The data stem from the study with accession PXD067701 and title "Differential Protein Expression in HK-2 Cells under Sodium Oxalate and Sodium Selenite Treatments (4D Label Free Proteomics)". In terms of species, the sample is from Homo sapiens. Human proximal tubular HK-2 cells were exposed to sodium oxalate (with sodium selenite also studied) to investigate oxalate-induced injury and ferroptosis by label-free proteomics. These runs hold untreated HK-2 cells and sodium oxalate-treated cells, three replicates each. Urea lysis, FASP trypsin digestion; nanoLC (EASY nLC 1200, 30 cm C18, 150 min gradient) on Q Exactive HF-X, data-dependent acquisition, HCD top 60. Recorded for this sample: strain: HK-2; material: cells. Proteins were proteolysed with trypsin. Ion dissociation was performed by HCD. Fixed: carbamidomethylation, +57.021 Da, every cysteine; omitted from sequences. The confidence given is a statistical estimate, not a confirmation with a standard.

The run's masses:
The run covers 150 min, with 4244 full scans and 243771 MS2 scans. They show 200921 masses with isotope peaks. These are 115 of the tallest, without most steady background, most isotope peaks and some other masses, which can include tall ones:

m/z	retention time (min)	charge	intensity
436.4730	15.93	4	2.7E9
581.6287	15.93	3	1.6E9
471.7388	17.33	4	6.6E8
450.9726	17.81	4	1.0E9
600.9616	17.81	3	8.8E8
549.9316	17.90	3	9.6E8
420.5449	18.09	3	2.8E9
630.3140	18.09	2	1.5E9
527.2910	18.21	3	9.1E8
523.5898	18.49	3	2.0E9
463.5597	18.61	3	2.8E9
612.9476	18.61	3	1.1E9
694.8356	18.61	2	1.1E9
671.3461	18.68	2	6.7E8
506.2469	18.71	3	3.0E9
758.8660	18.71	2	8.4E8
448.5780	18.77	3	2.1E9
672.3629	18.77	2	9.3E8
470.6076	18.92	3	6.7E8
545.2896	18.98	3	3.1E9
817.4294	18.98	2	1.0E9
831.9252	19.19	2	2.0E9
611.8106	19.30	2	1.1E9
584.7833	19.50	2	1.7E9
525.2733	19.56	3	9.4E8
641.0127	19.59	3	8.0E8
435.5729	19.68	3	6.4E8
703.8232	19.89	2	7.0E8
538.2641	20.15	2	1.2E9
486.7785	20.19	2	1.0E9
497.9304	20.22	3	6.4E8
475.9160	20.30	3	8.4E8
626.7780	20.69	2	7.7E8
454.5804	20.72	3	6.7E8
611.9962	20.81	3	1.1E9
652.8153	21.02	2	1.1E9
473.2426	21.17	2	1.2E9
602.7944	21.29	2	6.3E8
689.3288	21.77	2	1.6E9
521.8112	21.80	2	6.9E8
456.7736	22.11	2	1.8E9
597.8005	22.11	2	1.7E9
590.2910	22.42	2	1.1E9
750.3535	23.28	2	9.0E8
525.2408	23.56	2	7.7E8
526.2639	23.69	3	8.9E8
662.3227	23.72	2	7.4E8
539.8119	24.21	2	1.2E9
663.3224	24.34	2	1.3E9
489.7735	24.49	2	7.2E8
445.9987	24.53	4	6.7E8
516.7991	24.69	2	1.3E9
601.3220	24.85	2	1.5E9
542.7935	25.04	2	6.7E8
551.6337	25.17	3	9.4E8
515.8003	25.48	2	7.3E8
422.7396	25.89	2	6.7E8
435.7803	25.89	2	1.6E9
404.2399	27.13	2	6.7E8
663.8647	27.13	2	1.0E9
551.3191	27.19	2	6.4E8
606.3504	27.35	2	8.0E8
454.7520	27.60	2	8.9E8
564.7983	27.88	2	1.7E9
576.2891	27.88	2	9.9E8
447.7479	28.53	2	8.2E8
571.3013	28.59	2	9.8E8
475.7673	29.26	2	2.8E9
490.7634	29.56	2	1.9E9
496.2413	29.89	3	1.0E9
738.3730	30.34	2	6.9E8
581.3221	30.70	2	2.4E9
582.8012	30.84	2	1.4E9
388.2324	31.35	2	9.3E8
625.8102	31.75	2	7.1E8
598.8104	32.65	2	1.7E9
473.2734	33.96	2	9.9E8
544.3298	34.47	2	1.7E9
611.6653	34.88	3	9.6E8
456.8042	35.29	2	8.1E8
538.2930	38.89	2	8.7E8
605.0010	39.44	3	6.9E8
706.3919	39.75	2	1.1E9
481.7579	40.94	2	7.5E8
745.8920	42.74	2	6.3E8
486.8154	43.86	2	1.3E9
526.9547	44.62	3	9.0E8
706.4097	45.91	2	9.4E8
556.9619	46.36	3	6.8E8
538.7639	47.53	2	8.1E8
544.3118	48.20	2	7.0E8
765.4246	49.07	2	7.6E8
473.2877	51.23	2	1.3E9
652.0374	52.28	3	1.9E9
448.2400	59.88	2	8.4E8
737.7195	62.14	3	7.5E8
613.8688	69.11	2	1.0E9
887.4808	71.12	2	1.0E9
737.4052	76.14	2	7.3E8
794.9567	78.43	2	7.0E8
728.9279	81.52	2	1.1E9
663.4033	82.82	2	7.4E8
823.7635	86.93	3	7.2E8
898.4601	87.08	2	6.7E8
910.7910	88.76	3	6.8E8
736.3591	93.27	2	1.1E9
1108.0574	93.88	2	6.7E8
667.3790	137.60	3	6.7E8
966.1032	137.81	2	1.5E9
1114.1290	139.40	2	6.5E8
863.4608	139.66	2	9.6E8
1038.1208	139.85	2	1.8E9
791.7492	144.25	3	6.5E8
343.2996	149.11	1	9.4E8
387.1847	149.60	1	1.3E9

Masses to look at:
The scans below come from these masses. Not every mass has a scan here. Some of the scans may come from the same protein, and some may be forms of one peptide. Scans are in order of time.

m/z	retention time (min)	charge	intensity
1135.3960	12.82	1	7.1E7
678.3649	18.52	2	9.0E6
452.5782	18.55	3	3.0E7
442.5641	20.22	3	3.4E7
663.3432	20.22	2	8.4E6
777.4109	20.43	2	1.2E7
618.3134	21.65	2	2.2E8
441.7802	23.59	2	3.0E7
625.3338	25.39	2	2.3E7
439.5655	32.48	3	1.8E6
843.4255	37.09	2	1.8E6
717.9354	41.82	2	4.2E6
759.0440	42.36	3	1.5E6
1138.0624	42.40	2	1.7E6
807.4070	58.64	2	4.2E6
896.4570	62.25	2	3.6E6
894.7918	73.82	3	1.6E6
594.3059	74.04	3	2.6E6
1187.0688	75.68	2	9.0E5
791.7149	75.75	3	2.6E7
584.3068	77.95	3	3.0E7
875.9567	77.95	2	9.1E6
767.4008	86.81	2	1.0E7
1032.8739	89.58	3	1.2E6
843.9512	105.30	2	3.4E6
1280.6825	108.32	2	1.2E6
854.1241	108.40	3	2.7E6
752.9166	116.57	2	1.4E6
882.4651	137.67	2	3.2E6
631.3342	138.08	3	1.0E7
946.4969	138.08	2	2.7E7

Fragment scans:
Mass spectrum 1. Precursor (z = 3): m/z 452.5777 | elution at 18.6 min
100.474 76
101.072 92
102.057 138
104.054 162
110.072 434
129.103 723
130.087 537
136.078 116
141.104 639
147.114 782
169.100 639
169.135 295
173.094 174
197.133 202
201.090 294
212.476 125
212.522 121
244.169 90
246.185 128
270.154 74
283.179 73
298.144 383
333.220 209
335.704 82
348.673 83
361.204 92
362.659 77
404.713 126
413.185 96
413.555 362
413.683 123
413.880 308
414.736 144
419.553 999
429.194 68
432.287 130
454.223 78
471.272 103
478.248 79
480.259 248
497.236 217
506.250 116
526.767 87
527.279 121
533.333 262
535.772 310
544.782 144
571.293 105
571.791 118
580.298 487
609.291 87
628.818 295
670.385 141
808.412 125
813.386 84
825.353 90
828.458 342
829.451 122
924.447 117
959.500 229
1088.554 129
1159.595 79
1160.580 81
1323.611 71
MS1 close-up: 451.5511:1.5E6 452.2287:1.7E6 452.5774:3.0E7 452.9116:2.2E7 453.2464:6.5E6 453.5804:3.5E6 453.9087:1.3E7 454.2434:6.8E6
Explained peaks:
y12^3+	419.553
y1	147.114
y1-H2O	129.103
internal PA-CO	141.104
internal PA	169.100
y1-NH3	130.087
y11^2+	580.298
imm(H)	110.072
internal PAE	298.144
y8	828.458
y10-H2O^2+	535.772
y12^2+	628.818
a2	169.135
internal AE	201.090
y5	533.333
y9^2+	480.259
y9	959.500
y3	333.220
b2	197.133
internal AE-CO	173.094
imm(M)	104.054
y8^2+	414.736
y10^2+	544.782
y6	670.385
imm(E)	102.057
y4	432.287
y10	1088.554
y2	246.185
y11-NH3^2+	571.791
b9	924.447
y11-H2O^2+	571.293
y6^2+	335.704
y11	1159.595
Proposed peptides:
1. VPAEMGTHTVSVK 0.99
Protein: Filamin-A (FLNA, P21333)

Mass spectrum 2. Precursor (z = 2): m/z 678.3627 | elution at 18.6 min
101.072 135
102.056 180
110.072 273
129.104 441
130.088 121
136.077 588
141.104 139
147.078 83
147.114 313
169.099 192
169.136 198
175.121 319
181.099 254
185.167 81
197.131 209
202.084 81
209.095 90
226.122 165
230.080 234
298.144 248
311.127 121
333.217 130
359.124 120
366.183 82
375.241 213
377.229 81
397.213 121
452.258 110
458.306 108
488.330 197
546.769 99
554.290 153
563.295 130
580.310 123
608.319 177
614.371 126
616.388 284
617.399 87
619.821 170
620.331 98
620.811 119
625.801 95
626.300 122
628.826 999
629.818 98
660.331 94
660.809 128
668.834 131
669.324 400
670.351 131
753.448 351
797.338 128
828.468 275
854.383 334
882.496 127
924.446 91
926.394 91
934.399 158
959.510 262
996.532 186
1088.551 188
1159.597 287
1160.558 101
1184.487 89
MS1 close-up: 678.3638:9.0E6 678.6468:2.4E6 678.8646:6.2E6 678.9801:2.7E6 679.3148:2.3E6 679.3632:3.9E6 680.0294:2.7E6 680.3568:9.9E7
Same neutral mass as scan 1, in a different charge state and at about the same time. The peaks in common include scan 1's b2, y1, y3, y8, y9, y10, y11 and y12^2+.
Explained peaks:
y12^2+	628.826
y1-H2O	129.104
y1	147.114
y11	1159.597
y8	828.468
imm(H)	110.072
y9	959.510
internal PAE	298.144
b2	197.131
a2	169.136
y10	1088.551
imm(E)	102.056
y12-H2O^2+	619.821
y3	333.217
y1-NH3	130.088
b4	397.213
b11-H2O^2+	546.769
Proposed peptides:
1. VPAEMGTHTVSVK 0.99
Protein: Filamin-A (FLNA, P21333)

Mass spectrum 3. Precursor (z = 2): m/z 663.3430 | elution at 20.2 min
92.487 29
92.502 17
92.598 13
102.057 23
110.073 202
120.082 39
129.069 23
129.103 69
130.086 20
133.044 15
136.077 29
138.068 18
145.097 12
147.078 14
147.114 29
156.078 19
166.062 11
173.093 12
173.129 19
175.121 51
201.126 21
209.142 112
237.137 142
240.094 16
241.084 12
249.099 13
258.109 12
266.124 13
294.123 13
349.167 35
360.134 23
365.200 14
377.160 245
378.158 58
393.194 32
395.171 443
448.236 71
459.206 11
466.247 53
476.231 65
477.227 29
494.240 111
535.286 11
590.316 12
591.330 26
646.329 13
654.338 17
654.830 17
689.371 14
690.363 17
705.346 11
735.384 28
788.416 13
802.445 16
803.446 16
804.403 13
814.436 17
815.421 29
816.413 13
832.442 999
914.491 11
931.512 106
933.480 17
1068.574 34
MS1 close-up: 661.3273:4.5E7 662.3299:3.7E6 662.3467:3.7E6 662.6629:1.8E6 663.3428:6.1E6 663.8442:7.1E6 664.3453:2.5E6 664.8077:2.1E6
Explained peaks:
y8	832.442
b3	395.171
b3-H2O	377.160
imm(H)	110.073
internal HV	237.137
internal HV-CO	209.142
b4	494.240
y9	931.512
b4-H2O	476.231
a4	466.247
y1	175.121
imm(F)	120.082
y10	1068.574
y8-NH3	815.421
y7	735.384
y5	591.330
a1	102.057
prec-H2O^2+	654.338
prec-NH3^2+	654.830
y8-H2O	814.436
internal QHV	365.200
internal TA	173.093
b2-NH3	241.084
internal TA-CO	145.097
b2	258.109
y9-NH3	914.491
Proposed peptides:
1. EQHVPGSPFTAR 0.99
Protein: Filamin-A (FLNA, P21333)

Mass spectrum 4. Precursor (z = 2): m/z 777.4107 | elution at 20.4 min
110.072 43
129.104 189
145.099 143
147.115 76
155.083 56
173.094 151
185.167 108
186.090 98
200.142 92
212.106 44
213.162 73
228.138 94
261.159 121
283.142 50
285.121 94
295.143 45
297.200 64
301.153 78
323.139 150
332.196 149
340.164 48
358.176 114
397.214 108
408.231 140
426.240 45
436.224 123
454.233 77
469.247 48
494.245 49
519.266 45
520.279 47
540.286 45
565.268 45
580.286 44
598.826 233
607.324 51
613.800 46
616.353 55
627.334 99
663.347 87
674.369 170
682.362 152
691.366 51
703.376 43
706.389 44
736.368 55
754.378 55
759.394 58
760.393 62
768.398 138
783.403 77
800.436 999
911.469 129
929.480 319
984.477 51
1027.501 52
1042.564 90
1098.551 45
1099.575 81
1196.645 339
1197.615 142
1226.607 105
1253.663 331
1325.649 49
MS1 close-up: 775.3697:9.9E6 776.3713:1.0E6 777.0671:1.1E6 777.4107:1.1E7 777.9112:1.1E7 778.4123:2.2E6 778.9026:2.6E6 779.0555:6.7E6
Explained peaks:
y8	800.436
y12	1196.645
y13	1253.663
y9	929.480
y12^2+	598.826
y1-H2O	129.104
y14-H2O^2+	682.362
b2	173.094
y3	332.196
a2	145.099
prec-H2O^2+	768.398
y9-H2O	911.469
y2	261.159
b4	358.176
internal PGLE	397.214
y13^2+	627.334
internal QG	186.090
internal NI	228.138
internal NI-CO	200.142
y10	1042.564
y11	1099.575
b3	301.153
y8-NH3	783.403
y1	147.115
b2-H2O	155.083
b8-H2O	736.368
y6	616.353
b8	754.378
b7-H2O	607.324
y14^2+	691.366
b3-H2O	283.142
b6-H2O	494.245
internal PSGNI	469.247
b4-H2O	340.164
internal PSGNIA	540.286
internal GPG	212.106
y7	703.376
Proposed peptides:
1. TAQGPGLEPSGNIANK 0.99
Protein: Filamin-A (FLNA, P21333)

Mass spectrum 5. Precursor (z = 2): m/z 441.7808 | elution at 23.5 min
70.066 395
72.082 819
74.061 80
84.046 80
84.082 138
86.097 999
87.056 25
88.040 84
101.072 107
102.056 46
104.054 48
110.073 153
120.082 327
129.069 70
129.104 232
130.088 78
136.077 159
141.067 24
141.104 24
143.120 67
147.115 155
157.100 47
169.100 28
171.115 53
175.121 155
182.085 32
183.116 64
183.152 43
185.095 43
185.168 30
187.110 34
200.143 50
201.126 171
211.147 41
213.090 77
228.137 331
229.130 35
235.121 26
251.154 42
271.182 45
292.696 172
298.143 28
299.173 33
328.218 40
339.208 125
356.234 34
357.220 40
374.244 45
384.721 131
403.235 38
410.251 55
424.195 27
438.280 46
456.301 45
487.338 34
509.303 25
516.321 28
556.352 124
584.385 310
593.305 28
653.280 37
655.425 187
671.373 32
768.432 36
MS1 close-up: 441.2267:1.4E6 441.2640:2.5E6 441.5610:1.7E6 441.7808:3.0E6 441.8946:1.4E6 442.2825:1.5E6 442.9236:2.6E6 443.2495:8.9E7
Explained peaks:
imm(L/I)	86.097
imm(V)	72.082
imm(P)	70.066
b3	228.137
y5	584.385
y1-H2O	129.104
y6	655.425
y5^2+	292.696
y1	147.115
imm(K-NH3)	84.082
internal PLQ	339.208
a2	101.072
imm(Q-NH3)	84.046
y1-NH3	130.088
b2	129.069
internal VA-CO	143.120
internal VA	171.115
a3	200.143
internal GV	157.100
internal PLQV	438.280
a4	271.182
y3	374.244
internal PL-CO	183.152
internal PL	211.147
y6^2+	328.218
y3-NH3	357.220
y3-H2O	356.234
b4	299.173
internal AP	169.100
internal AP-CO	141.104
Proposed peptides:
1. AGVAPLQVK 0.90
Protein: Filamin-A (FLNA, P21333)

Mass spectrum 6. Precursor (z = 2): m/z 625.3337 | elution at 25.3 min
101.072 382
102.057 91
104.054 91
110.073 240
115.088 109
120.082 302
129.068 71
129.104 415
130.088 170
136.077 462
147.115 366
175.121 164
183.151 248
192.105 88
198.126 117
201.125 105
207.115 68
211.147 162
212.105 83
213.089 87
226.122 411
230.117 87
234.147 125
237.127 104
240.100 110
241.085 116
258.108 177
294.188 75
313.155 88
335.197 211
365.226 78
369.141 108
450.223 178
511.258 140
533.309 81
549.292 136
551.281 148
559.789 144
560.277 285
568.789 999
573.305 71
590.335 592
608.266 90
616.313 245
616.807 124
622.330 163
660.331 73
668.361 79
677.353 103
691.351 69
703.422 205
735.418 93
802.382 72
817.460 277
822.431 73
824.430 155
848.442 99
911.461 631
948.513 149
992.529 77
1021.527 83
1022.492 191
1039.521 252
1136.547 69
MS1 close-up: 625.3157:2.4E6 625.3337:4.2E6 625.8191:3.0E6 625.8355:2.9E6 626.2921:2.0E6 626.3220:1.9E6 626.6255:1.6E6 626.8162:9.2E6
Explained peaks:
y10^2+	568.789
y8	911.461
y1-H2O	129.104
internal PQ	226.122
imm(Q)	101.072
y1	147.115
imm(F)	120.082
y10-NH3^2+	560.277
y9	1039.521
a2	183.151
y3	335.197
y9-NH3	1022.492
y4	450.223
y1-NH3	130.088
b2	211.147
y7	824.430
y10-H2O^2+	559.789
y9-H2O^2+	511.258
y5	549.292
y2	234.147
prec-NH3^2+	616.807
internal PQ-CO	198.126
y6	677.353
internal PQS	313.155
y6-NH3	660.331
b5	573.305
Proposed peptides:
1. LPQSFQVDTSK 0.99
Protein: Filamin-A (FLNA, P21333)

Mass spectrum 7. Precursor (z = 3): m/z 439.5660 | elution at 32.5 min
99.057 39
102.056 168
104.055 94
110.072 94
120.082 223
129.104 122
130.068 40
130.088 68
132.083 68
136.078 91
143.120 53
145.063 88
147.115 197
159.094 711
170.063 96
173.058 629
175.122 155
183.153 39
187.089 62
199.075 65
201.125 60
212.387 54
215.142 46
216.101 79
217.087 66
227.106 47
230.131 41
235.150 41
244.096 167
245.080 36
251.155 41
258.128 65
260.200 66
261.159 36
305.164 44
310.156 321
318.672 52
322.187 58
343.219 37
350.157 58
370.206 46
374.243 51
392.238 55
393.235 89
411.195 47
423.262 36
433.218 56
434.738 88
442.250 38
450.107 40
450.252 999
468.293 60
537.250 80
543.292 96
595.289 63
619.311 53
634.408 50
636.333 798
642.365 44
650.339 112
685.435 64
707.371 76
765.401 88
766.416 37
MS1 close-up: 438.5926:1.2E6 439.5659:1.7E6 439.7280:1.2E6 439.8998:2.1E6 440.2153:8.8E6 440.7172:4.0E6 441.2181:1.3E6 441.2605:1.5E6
Explained peaks:
imm(W)	159.094
y1	147.115
imm(E)	102.056
y1-H2O	129.104
y5	543.292
imm(H)	110.072
imm(Y)	136.078
y8^2+	434.738
y1-NH3	130.088
b2	350.157
y6	642.365
y4	442.250
Proposed peptides:
1. WYVPEVTGTHK 0.85
Protein: Filamin-A (FLNA, P21333)

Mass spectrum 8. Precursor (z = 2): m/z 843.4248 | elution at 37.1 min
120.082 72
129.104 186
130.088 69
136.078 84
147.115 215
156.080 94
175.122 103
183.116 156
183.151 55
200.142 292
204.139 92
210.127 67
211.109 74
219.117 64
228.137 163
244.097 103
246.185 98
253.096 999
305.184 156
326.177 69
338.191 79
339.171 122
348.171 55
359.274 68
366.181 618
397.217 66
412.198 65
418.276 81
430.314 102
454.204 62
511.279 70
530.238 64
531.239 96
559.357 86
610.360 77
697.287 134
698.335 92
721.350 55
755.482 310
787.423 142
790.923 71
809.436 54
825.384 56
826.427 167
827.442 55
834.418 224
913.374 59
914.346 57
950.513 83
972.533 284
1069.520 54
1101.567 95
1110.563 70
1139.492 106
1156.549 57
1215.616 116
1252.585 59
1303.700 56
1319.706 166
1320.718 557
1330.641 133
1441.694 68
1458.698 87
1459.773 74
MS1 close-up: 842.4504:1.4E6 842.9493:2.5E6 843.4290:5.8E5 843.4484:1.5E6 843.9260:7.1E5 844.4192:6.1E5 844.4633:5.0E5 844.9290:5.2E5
Explained peaks:
y7	755.482
a2	200.142
y9	972.533
prec-H2O^2+	834.418
y1	147.115
y1-H2O	129.104
b2	228.137
b6-NH3	697.287
y12	1330.641
b3-NH3	339.171
y11	1215.616
y4	430.314
y2	246.185
y10	1101.567
y13	1458.698
y5	559.357
b3-H2O	338.191
b2-NH3	211.109
internal PVE	326.177
y1-NH3	130.088
y3	359.274
y13-NH3	1441.694
b2-H2O	210.127
b4-NH3	454.204
b8-H2O	913.374
b8-NH3	914.346
y13-NH3^2+	721.350
Proposed peptides:
1. QVQDNEGCPVEALVK 0.99
Protein: Filamin-A (FLNA, P21333)

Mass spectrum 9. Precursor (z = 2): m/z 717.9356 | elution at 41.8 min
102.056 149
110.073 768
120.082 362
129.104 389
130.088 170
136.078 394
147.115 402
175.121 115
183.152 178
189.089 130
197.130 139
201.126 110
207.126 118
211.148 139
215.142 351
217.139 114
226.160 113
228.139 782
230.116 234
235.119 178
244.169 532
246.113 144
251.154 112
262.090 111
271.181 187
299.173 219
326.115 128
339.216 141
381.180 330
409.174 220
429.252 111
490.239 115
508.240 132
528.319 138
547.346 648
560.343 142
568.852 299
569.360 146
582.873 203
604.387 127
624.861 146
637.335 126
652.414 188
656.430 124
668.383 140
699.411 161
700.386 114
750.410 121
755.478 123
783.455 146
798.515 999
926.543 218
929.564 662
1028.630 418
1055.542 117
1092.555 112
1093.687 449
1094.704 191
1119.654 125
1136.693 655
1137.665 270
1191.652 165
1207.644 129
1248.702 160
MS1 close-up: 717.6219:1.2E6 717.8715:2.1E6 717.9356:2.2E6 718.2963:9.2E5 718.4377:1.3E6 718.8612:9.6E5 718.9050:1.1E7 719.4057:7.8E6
Compared with scan 5, the neutral mass is about 552.31 Da heavier. Recurring here: that scan's b3, b4 and y1. Shifted by that mass, divided by the ion's charge: that scan's y3 to 926.543 (y8 here), y5 to 1136.693 (y10 here), y5^2+ to 568.852 (y10^2+ here).
Explained peaks:
b3	228.139
y10	1136.693
y2	244.169
y1	147.115
y1-H2O	129.104
y10^2+	568.852
b4	299.173
y8	926.543
a4	271.181
y1-NH3	130.088
y6	699.411
y10-NH3^2+	560.343
y5	528.319
y10-NH3	1119.654
y2-H2O	226.160
y4	429.252
Proposed peptides:
1. AGVAPLQVK(carb)VQGPK 0.90
Protein: Filamin-A (FLNA, P21333)

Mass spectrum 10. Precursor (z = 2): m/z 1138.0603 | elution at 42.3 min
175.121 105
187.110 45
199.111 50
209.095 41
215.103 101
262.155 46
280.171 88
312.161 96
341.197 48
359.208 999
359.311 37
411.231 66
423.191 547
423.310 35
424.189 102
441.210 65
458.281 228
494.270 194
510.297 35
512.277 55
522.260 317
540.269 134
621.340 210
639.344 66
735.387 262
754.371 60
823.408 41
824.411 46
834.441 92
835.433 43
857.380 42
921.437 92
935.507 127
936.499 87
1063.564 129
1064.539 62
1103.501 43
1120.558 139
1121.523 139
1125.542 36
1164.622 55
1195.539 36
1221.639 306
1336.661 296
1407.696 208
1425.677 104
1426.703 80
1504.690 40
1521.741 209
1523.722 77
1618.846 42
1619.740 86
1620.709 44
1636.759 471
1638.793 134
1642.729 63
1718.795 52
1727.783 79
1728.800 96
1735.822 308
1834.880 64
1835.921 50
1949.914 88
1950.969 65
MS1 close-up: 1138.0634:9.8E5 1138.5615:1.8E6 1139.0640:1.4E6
Explained peaks:
y3	359.208
b4-H2O	423.191
y15	1636.759
b5-H2O	522.260
y16	1735.822
y11	1221.639
y12	1336.661
y6	735.387
y4	458.281
y5	621.340
y14	1521.741
y13	1407.696
b5	540.269
y9	1063.564
y8	935.507
y1	175.121
internal VD	215.103
internal PVD	312.161
b9-H2O	921.437
y7	834.441
y18	1949.914
y15-NH3	1619.740
b15-NH3	1523.722
b6	639.344
internal PVDV	411.231
b4	441.210
y17	1834.880
y20-H2O^2+	1064.539
b7	754.371
y10	1164.622
a5	512.277
y16-NH3	1718.795
a2	199.111
y3-H2O	341.197
y2	262.155
internal VD-CO	187.110
b2-H2O	209.095
y14-NH3	1504.690
b12-NH3	1195.539
internal PVDVV	510.297
Proposed peptides:
1. EPVDVVDNADGTQTVNYVPSR 0.99
Protein: Filamin-A (FLNA, P21333)

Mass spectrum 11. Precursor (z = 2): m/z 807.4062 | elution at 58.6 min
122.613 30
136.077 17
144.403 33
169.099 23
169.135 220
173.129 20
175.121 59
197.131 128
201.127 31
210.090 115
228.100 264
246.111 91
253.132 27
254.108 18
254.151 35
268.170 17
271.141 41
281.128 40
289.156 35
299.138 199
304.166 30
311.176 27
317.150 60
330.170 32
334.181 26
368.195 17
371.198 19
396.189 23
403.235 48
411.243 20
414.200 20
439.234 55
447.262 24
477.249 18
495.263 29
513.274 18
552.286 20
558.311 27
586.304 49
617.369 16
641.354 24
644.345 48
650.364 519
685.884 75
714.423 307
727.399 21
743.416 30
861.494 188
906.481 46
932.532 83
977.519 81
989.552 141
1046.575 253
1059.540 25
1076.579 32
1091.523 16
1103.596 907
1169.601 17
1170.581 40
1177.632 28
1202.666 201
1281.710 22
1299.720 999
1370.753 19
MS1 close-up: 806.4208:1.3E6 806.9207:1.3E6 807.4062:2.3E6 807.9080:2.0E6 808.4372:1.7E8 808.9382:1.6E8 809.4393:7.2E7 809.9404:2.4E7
Explained peaks:
a3	246.111
y9	977.519
y1	175.121
y6	644.345
y8	906.481
y10	1076.579
y7	743.416
y11	1177.632
imm(Y)	136.077
Proposed peptides:
1. DGTYTVAYVPDVTGR 0.75
Protein: Filamin-A (FLNA, P21333), if the peptide is right

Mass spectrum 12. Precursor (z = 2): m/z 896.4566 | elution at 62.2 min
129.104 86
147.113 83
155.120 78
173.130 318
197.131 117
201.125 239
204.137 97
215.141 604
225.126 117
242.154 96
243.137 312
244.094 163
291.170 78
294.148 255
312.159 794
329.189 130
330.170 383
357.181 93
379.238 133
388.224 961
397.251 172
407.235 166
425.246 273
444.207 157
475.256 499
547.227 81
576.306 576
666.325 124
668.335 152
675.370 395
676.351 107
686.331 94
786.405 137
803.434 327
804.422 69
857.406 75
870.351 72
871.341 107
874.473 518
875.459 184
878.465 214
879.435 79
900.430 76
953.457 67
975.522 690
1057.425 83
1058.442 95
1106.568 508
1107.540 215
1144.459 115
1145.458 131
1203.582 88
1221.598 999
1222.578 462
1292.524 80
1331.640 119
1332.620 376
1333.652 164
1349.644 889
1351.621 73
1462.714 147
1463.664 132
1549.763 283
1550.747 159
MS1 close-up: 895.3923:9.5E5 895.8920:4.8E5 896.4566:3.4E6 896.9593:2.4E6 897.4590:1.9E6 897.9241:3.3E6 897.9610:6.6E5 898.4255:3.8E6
Explained peaks:
y12	1221.598
y4	388.224
y13	1349.644
b3-H2O	312.159
y10	975.522
a2	215.141
y6	576.306
y9	874.473
y11	1106.568
y5	475.256
y7	675.370
b3	330.170
y13-NH3	1332.620
y8	803.434
internal IS-CO	173.130
b2	243.137
y15	1549.763
b4-H2O	425.246
internal IS	201.125
internal QD	244.094
b6-H2O	668.335
y8-NH3	786.405
y13-H2O^2+	666.325
y13-H2O	1331.640
b2-H2O	225.126
y2	204.137
internal IQ	242.154
internal IQD	357.181
y12-H2O	1203.582
y1-H2O	129.104
y1	147.113
y3	291.170
b8-H2O	900.430
Proposed peptides:
1. EISIQDMTAQVTSPSGK 0.99
Protein: Filamin-A (FLNA, P21333)

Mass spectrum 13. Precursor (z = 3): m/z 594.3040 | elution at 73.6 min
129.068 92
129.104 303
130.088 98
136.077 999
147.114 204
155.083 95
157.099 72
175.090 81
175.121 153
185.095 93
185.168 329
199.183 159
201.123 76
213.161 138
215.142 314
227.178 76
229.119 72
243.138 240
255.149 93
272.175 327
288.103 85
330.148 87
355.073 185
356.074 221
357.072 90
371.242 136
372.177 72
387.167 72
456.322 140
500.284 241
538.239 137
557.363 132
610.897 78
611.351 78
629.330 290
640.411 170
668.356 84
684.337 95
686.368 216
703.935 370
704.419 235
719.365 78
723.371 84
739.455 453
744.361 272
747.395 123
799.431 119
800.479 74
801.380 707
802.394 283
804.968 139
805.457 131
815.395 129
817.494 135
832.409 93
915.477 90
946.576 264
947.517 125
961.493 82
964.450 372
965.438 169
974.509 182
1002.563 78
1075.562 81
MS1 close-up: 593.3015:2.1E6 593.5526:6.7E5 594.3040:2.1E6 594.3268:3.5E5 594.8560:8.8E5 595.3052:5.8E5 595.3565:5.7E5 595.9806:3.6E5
Explained peaks:
imm(Y)	136.077
y7	801.380
y8	964.450
y2	272.175
y5	629.330
y6	744.361
y4	500.284
b7-H2O	686.368
y1	175.121
y3	371.242
b8-H2O	799.431
b2	155.083
y2-NH3	255.149
y13-H2O^2+	723.371
b4-H2O	387.167
Proposed peptides:
1. GPYSISVLYGDEEVPR 0.99
Protein: Filamin-A (FLNA, P21333)

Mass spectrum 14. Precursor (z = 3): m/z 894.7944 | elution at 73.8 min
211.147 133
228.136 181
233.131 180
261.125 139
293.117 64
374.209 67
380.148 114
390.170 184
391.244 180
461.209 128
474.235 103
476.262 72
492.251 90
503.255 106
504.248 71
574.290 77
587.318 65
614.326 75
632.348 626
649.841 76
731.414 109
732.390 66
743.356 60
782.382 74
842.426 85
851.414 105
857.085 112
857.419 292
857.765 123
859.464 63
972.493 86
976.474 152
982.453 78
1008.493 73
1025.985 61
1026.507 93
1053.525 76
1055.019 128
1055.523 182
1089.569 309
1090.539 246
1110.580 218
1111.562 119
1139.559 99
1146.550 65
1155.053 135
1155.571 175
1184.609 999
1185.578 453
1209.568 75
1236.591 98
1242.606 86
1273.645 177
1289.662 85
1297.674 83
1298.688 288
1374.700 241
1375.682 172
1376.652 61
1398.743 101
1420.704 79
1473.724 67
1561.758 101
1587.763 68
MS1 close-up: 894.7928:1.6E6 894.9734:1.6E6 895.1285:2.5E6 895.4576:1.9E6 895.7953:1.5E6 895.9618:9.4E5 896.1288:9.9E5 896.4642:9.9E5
Explained peaks:
y6	632.348
y24^3+ 13C	857.419
y21^2+	1090.539
y13	1374.700
y11	1110.580
y20^2+ 13C	1055.523
y12	1273.645
b18^2+	976.474
y22^2+	1155.053
b2	211.147
y20^2+	1055.019
y24^3+	857.085
y7	731.414
b4	503.255
y23^2+	1236.591
y19^2+	1026.507
y8-NH3	842.426
b9	982.453
b5	574.290
y6-H2O	614.326
b11	1209.568
y15	1587.763
b3	374.209
y14	1473.724
b22^2+	1146.550
y8	859.464
b19^2+	1025.985
Proposed peptides:
1. IPYEAGTYSLNVTYGGHQVPGSPFK 0.99
Protein: Filamin-A (FLNA, P21333)

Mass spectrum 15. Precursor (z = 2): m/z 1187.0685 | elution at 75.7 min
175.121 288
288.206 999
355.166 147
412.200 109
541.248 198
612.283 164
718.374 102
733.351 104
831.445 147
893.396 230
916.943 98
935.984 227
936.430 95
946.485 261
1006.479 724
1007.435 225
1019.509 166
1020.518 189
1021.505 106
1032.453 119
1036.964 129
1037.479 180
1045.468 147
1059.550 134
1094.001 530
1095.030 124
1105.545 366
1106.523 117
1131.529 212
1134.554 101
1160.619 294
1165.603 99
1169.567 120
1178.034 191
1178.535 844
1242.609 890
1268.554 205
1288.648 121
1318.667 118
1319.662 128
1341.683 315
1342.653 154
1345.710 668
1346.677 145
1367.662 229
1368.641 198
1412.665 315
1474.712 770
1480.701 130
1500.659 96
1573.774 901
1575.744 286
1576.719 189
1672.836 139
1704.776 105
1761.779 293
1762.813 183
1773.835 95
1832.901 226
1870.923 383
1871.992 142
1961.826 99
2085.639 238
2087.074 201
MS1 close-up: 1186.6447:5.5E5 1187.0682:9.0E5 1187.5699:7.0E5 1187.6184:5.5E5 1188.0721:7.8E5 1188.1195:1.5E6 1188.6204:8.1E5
Explained peaks:
y2	288.206
y10	1242.609
prec-NH3^2+	1178.535
y8	1006.479
y19^2+	1094.001
y9	1105.545
y11	1341.683
y1	175.121
y13	1575.744
y7	893.396
b12	1367.662
y16	1832.901
b10	1131.529
b11	1268.554
b4	541.248
prec-H2O^2+	1178.034
b5	612.283
y18^2+	1045.468
internal PQE	355.166
b13	1480.701
y18-NH3^2+	1036.964
b9	1032.453
b3	412.200
y14	1704.776
y6	733.351
y16^2+	916.943
Proposed peptides:
1. WPQEAGEYAVHVLCNSEDIR 0.99
Protein: Filamin-A (FLNA, P21333)

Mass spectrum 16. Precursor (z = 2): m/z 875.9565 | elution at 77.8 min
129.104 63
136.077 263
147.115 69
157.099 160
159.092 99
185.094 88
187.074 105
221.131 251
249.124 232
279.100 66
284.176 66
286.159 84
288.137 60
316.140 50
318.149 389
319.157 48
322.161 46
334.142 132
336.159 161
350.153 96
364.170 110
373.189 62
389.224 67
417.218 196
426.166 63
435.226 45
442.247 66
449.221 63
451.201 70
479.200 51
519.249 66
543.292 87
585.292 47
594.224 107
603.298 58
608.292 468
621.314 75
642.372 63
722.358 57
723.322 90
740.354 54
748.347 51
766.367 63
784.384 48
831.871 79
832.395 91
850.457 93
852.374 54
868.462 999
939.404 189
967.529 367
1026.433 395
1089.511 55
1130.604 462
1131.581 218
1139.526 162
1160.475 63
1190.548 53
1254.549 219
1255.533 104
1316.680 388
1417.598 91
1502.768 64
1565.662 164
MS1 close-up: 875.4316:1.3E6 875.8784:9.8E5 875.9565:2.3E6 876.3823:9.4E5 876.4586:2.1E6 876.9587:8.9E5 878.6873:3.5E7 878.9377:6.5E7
Against scan 7, this peptide measures about 434.22 Da heavier. Recurring here: that scan's y1, y4, y5 and y6. Shifted by that mass: that scan's b2 to 784.384 (b6 here).
Explained peaks:
y8	868.462
y10	1130.604
b3-H2O	318.149
y11	1316.680
y9	967.529
imm(Y)	136.077
a2	221.131
b2	249.124
b4-H2O	417.218
b3	336.159
imm(W)	159.092
internal WY	350.153
y8-H2O	850.457
y5	543.292
internal VW	286.159
b5	621.314
y1	147.115
y2	284.176
y4	442.247
y13	1502.768
y1-H2O	129.104
internal VWY	449.221
y6	642.372
b6-H2O	766.367
internal SVW	373.189
b5-H2O	603.298
b6	784.384
internal PEVTGT	585.292
internal WY-CO	322.161
b4	435.226
Proposed peptides:
1. TFSVWYVPEVTGTHK 0.99
Protein: Filamin-A (FLNA, P21333)
Likely also present: EGFYDLSSEDPFGCK (2+, m/z 875.88): b2 187.074, b3 334.142, y3 364.170, y5 608.292, y6 723.322, y8 939.404, y9 1026.433, y11 1254.549

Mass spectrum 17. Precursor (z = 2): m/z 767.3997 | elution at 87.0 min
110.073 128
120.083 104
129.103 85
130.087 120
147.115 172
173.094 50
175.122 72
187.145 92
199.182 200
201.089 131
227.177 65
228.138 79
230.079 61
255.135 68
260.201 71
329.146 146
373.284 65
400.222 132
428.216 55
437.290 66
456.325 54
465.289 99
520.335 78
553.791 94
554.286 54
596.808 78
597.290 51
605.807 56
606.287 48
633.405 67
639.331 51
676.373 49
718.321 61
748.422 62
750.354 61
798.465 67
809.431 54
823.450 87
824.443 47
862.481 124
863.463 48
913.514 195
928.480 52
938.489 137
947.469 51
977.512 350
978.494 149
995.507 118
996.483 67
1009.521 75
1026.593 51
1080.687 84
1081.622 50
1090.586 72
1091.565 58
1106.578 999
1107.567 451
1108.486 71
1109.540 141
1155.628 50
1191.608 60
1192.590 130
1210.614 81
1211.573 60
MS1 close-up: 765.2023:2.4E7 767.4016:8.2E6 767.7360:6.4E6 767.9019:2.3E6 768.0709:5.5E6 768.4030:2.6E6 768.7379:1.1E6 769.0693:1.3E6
Explained peaks:
y9	1106.578
b4	329.146
y7	938.489
a5	400.222
b2	201.089
imm(F)	120.083
y9^2+	553.791
internal AGV	228.138
y8	1009.521
y1	175.122
b5	428.216
y6	809.431
a2	173.094
Proposed peptides:
1. AEAGVPAEFSIWTR 0.99
Protein: Filamin-A (FLNA, P21333)

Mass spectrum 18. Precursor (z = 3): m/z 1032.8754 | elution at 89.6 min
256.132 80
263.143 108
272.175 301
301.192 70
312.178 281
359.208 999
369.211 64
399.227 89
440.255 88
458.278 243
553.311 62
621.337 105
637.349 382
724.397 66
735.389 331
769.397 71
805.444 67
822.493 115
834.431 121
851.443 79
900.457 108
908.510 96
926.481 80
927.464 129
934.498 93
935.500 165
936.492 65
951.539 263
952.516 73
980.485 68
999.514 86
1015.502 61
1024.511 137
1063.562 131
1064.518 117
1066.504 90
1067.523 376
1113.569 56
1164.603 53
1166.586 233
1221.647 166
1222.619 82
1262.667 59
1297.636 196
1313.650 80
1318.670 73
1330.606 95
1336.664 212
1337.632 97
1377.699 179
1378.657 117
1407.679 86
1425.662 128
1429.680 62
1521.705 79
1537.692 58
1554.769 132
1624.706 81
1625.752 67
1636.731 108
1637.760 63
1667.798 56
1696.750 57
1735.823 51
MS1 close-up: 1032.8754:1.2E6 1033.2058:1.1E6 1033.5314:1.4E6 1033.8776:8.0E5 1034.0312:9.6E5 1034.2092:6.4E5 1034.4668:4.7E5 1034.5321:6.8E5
Against scan 10, the neutral mass is about 821.50 Da heavier. Recurring here: scan 10's y7, y8, y9, y10, y12, y13, y15 and y16.
Explained peaks:
y3	359.208
y6	735.389
b9	951.539
y4	458.278
y12	1336.664
y8	935.500
y9	1063.562
y7	834.431
y20-H2O^2+	1064.518
b8	822.493
internal YV	263.143
y15	1636.731
y5	621.337
b9-NH3	934.498
internal GLVE	399.227
y4-H2O	440.255
y13	1407.679
y14	1521.705
b8-NH3	805.444
b5	553.311
b12	1262.667
y10	1164.603
y16	1735.823
Proposed peptides:
1. VQGPK(carb)GLVEPVDVVDNADGTQTVNYVPSR 0.65
2. (carb)-VQGPKGLVEPVDVVDNADGTQTVNYVPSR 0.20
The peaks do not settle the modification site.
Protein: Filamin-A (FLNA, P21333)

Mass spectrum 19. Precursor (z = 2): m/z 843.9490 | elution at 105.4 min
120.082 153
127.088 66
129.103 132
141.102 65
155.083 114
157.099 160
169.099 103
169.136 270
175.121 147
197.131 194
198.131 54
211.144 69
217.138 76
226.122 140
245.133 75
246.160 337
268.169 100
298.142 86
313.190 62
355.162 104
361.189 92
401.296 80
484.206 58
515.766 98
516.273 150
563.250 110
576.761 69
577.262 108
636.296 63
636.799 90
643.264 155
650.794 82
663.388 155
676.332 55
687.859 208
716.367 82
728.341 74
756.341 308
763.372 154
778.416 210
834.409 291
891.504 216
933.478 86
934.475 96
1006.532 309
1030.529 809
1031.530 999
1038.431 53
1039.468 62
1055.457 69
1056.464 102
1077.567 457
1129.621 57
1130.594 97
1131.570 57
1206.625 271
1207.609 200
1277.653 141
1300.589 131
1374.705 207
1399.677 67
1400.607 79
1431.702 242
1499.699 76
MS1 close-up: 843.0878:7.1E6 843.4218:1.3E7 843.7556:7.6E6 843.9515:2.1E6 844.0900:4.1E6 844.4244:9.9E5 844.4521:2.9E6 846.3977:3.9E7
Explained peaks:
y9	1077.567
y8	1006.532
y7	891.504
y6	778.416
y12^2+	687.859
y12	1374.705
b2	157.099
y5	663.388
imm(F)	120.082
y1	175.121
y11	1277.653
internal GPA	226.122
a2	129.103
internal PAE	298.142
y13^2+	716.367
y3	401.296
b14	1399.677
b4	313.190
internal PAEAD	484.206
Proposed peptides:
1. GVVGPAEADIDFDIIR 0.99
Protein: Filamin-A (FLNA, P21333)

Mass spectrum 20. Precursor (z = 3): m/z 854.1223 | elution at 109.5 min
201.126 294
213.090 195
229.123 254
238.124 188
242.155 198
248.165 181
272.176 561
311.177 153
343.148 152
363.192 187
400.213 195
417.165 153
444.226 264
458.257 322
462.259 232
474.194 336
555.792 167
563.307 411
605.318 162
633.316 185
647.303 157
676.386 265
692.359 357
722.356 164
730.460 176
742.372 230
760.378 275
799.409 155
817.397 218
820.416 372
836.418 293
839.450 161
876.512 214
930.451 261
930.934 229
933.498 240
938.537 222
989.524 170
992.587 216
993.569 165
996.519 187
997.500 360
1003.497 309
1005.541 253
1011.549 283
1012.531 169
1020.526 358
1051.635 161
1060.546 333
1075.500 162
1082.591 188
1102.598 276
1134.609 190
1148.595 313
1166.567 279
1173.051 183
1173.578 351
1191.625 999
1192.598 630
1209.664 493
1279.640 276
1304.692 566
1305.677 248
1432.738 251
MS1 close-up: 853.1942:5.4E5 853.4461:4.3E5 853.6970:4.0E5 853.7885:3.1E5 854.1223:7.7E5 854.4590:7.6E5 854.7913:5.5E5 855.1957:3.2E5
Explained peaks:
y11	1191.625
y12	1304.692
y5	563.307
b11-H2O	997.500
y11-H2O	1173.578
b8	760.378
y6	676.386
y9	1005.541
y13	1432.738
y4	462.259
b8-H2O	742.372
b9	817.397
y8	876.512
y10	1134.609
y3	363.192
y2	248.165
y20-H2O^2+	1012.531
internal GEET	417.165
b3-H2O	343.148
Proposed peptides:
1. CTVTGAGIGPTIQIGEETVITVDTK 0.99
Protein: a variant or close relative of Filamin-A (FLNA, P21333)

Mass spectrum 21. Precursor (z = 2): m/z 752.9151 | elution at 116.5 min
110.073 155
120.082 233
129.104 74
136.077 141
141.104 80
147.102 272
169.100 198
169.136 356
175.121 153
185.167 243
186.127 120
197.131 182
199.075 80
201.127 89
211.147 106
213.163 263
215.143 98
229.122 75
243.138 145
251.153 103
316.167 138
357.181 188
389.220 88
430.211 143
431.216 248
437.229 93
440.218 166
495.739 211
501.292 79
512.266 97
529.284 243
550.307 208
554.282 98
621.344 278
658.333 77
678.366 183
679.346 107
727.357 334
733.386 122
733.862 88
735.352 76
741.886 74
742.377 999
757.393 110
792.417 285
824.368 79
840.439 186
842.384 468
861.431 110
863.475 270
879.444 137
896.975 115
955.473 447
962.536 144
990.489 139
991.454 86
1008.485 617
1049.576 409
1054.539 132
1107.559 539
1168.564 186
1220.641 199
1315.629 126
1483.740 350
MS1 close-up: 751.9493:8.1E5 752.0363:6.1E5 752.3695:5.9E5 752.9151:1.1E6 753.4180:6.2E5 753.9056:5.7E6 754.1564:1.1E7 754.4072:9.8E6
Explained peaks:
y9	1049.576
y6	792.417
y7	863.475
imm(F)	120.082
y4	550.307
b3	357.181
y1	175.121
b2	243.138
y8	962.536
y5	679.346
a2	215.143
Proposed peptides:
1. LENVSVALEFLDR 0.99
Protein: Filamin-A (FLNA, P21333) (or a close relative)

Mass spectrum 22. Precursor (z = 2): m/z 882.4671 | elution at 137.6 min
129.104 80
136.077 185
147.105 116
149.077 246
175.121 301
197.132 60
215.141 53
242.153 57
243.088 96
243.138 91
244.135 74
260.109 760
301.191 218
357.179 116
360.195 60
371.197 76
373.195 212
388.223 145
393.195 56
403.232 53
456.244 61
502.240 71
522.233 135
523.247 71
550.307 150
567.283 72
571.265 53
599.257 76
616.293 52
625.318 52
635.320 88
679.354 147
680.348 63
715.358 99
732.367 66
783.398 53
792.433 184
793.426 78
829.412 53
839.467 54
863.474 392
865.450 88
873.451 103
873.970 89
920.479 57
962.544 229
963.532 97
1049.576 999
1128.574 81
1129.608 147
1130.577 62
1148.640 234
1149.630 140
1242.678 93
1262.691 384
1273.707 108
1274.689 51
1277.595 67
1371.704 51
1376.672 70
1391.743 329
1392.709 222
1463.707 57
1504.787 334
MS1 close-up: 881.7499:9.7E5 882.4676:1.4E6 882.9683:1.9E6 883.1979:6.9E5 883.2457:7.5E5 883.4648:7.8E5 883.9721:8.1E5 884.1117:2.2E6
Relative to scan 21, this peptide measures about 259.10 Da heavier. The peaks in common include scan 21's y1, y4, y5, y6, y7, y8 and y9. Shifted by that mass: scan 21's b2 to 502.240 (b4 here).
Explained peaks:
y9	1049.576
b2	260.109
y7	863.474
y11	1262.691
y12	1391.743
y1	175.121
y10	1148.640
y8	962.544
b3	373.195
y6	792.433
y4	550.307
y5	679.354
internal LEN	357.179
prec-H2O^2+	873.451
b6	715.358
internal LE	243.138
b5-NH3	599.257
internal QLE	371.197
b4	502.240
internal QL	242.153
internal LE-CO	215.141
y3	403.232
Proposed peptides:
1. MQLENVSVALEFLDR 0.99
Protein: Filamin-A (FLNA, P21333) (or a close relative)

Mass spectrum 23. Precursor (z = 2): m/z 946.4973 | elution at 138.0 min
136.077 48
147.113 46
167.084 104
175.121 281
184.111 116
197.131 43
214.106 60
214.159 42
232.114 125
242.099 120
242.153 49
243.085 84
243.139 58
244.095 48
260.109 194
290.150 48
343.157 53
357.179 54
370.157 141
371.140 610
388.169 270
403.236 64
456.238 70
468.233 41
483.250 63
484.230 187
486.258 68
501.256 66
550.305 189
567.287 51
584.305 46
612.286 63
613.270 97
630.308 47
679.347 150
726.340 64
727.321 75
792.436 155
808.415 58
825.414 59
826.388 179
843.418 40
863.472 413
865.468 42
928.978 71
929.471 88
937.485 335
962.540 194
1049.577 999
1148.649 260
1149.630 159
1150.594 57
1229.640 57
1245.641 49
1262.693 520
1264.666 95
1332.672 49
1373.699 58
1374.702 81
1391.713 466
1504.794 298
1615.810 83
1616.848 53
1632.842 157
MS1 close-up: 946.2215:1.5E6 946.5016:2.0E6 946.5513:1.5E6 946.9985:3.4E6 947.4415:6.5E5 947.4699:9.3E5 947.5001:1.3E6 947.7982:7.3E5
Against scan 22, the neutral mass is about 128.06 Da heavier. Recurring here: scan 22's y5, y6, y7, y8, y9, y10, y11 and y12. Moved by the same mass: scan 22's b2 to 388.169 (b3 here), b3 to 501.256 (b4 here), b4 to 630.308 (b5 here), b6 to 843.418 (b7 here).
Explained peaks:
y9	1049.577
b3-NH3	371.140
y11	1262.693
y12	1391.713
y7	863.472
prec-H2O^2+	937.485
y1	175.121
b3	388.169
y10	1148.649
y8	962.540
b2	260.109
y4	550.305
b4-NH3	484.230
b7-NH3	826.388
y6	792.436
y5	679.347
b3-H2O	370.157
a2	232.114
b2-H2O	242.099
b5-NH3	613.270
b2-NH3	243.085
y12-NH3	1374.702
b6-NH3	727.321
b4	501.256
y3	403.236
b6-H2O	726.340
b5-H2O	612.286
b4-H2O	483.250
b7-H2O	825.414
internal LE	243.139
internal LEN	357.179
internal QL	242.153
internal EN	244.095
y2	290.150
b5	630.308
internal QL-CO	214.159
b7	843.418
Proposed peptides:
1. QMQLENVSVALEFLDR 0.99
Protein: Filamin-A (FLNA, P21333) (or a close relative)

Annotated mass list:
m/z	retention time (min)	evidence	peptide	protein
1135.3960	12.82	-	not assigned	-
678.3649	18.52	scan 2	VPAEMGTHTVSVK	FLNA
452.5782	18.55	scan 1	VPAEMGTHTVSVK	FLNA
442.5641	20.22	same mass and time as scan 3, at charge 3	EQHVPGSPFTAR	FLNA
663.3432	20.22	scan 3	EQHVPGSPFTAR	FLNA
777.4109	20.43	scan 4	TAQGPGLEPSGNIANK	FLNA
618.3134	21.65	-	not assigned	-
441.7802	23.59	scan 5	AGVAPLQVK	FLNA
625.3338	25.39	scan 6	LPQSFQVDTSK	FLNA
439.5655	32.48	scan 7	WYVPEVTGTHK	FLNA
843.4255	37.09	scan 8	QVQDNEGCPVEALVK	FLNA
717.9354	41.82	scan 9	AGVAPLQVK(carb)VQGPK	FLNA
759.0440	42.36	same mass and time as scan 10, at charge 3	EPVDVVDNADGTQTVNYVPSR	FLNA
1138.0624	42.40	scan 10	EPVDVVDNADGTQTVNYVPSR	FLNA
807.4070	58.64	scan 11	DGTYTVAYVPDVTGR (uncertain)	FLNA, if the peptide is right
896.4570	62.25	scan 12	EISIQDMTAQVTSPSGK	FLNA
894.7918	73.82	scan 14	IPYEAGTYSLNVTYGGHQVPGSPFK	FLNA
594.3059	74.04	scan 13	GPYSISVLYGDEEVPR	FLNA
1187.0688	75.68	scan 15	WPQEAGEYAVHVLCNSEDIR	FLNA
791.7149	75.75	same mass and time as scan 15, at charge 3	WPQEAGEYAVHVLCNSEDIR	FLNA
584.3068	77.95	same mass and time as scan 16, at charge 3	TFSVWYVPEVTGTHK	FLNA
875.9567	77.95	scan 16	TFSVWYVPEVTGTHK	FLNA
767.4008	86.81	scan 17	AEAGVPAEFSIWTR	FLNA
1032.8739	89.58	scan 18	VQGPK(carb)GLVEPVDVVDNADGTQTVNYVPSR (site uncertain)	FLNA
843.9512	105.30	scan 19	GVVGPAEADIDFDIIR	FLNA
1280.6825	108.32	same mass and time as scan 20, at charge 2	CTVTGAGIGPTIQIGEETVITVDTK	a variant or close relative of FLNA
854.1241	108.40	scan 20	CTVTGAGIGPTIQIGEETVITVDTK	a variant or close relative of FLNA
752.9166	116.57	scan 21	LENVSVALEFLDR	FLNA (or a close relative)
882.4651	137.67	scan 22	MQLENVSVALEFLDR	FLNA (or a close relative)
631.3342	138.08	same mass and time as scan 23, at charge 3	QMQLENVSVALEFLDR	FLNA (or a close relative)
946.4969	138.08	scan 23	QMQLENVSVALEFLDR	FLNA (or a close relative)

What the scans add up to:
- Scans 1, 2, 3, 4, 5, 6, 7, 8, 9, 10, 12, 13, 14, 15, 16, 17, 18, 19, 20, 21, 22 and 23: 21 peptides of Filamin-A (FLNA, P21333) or of its close relatives. Scan 11 may belong here too.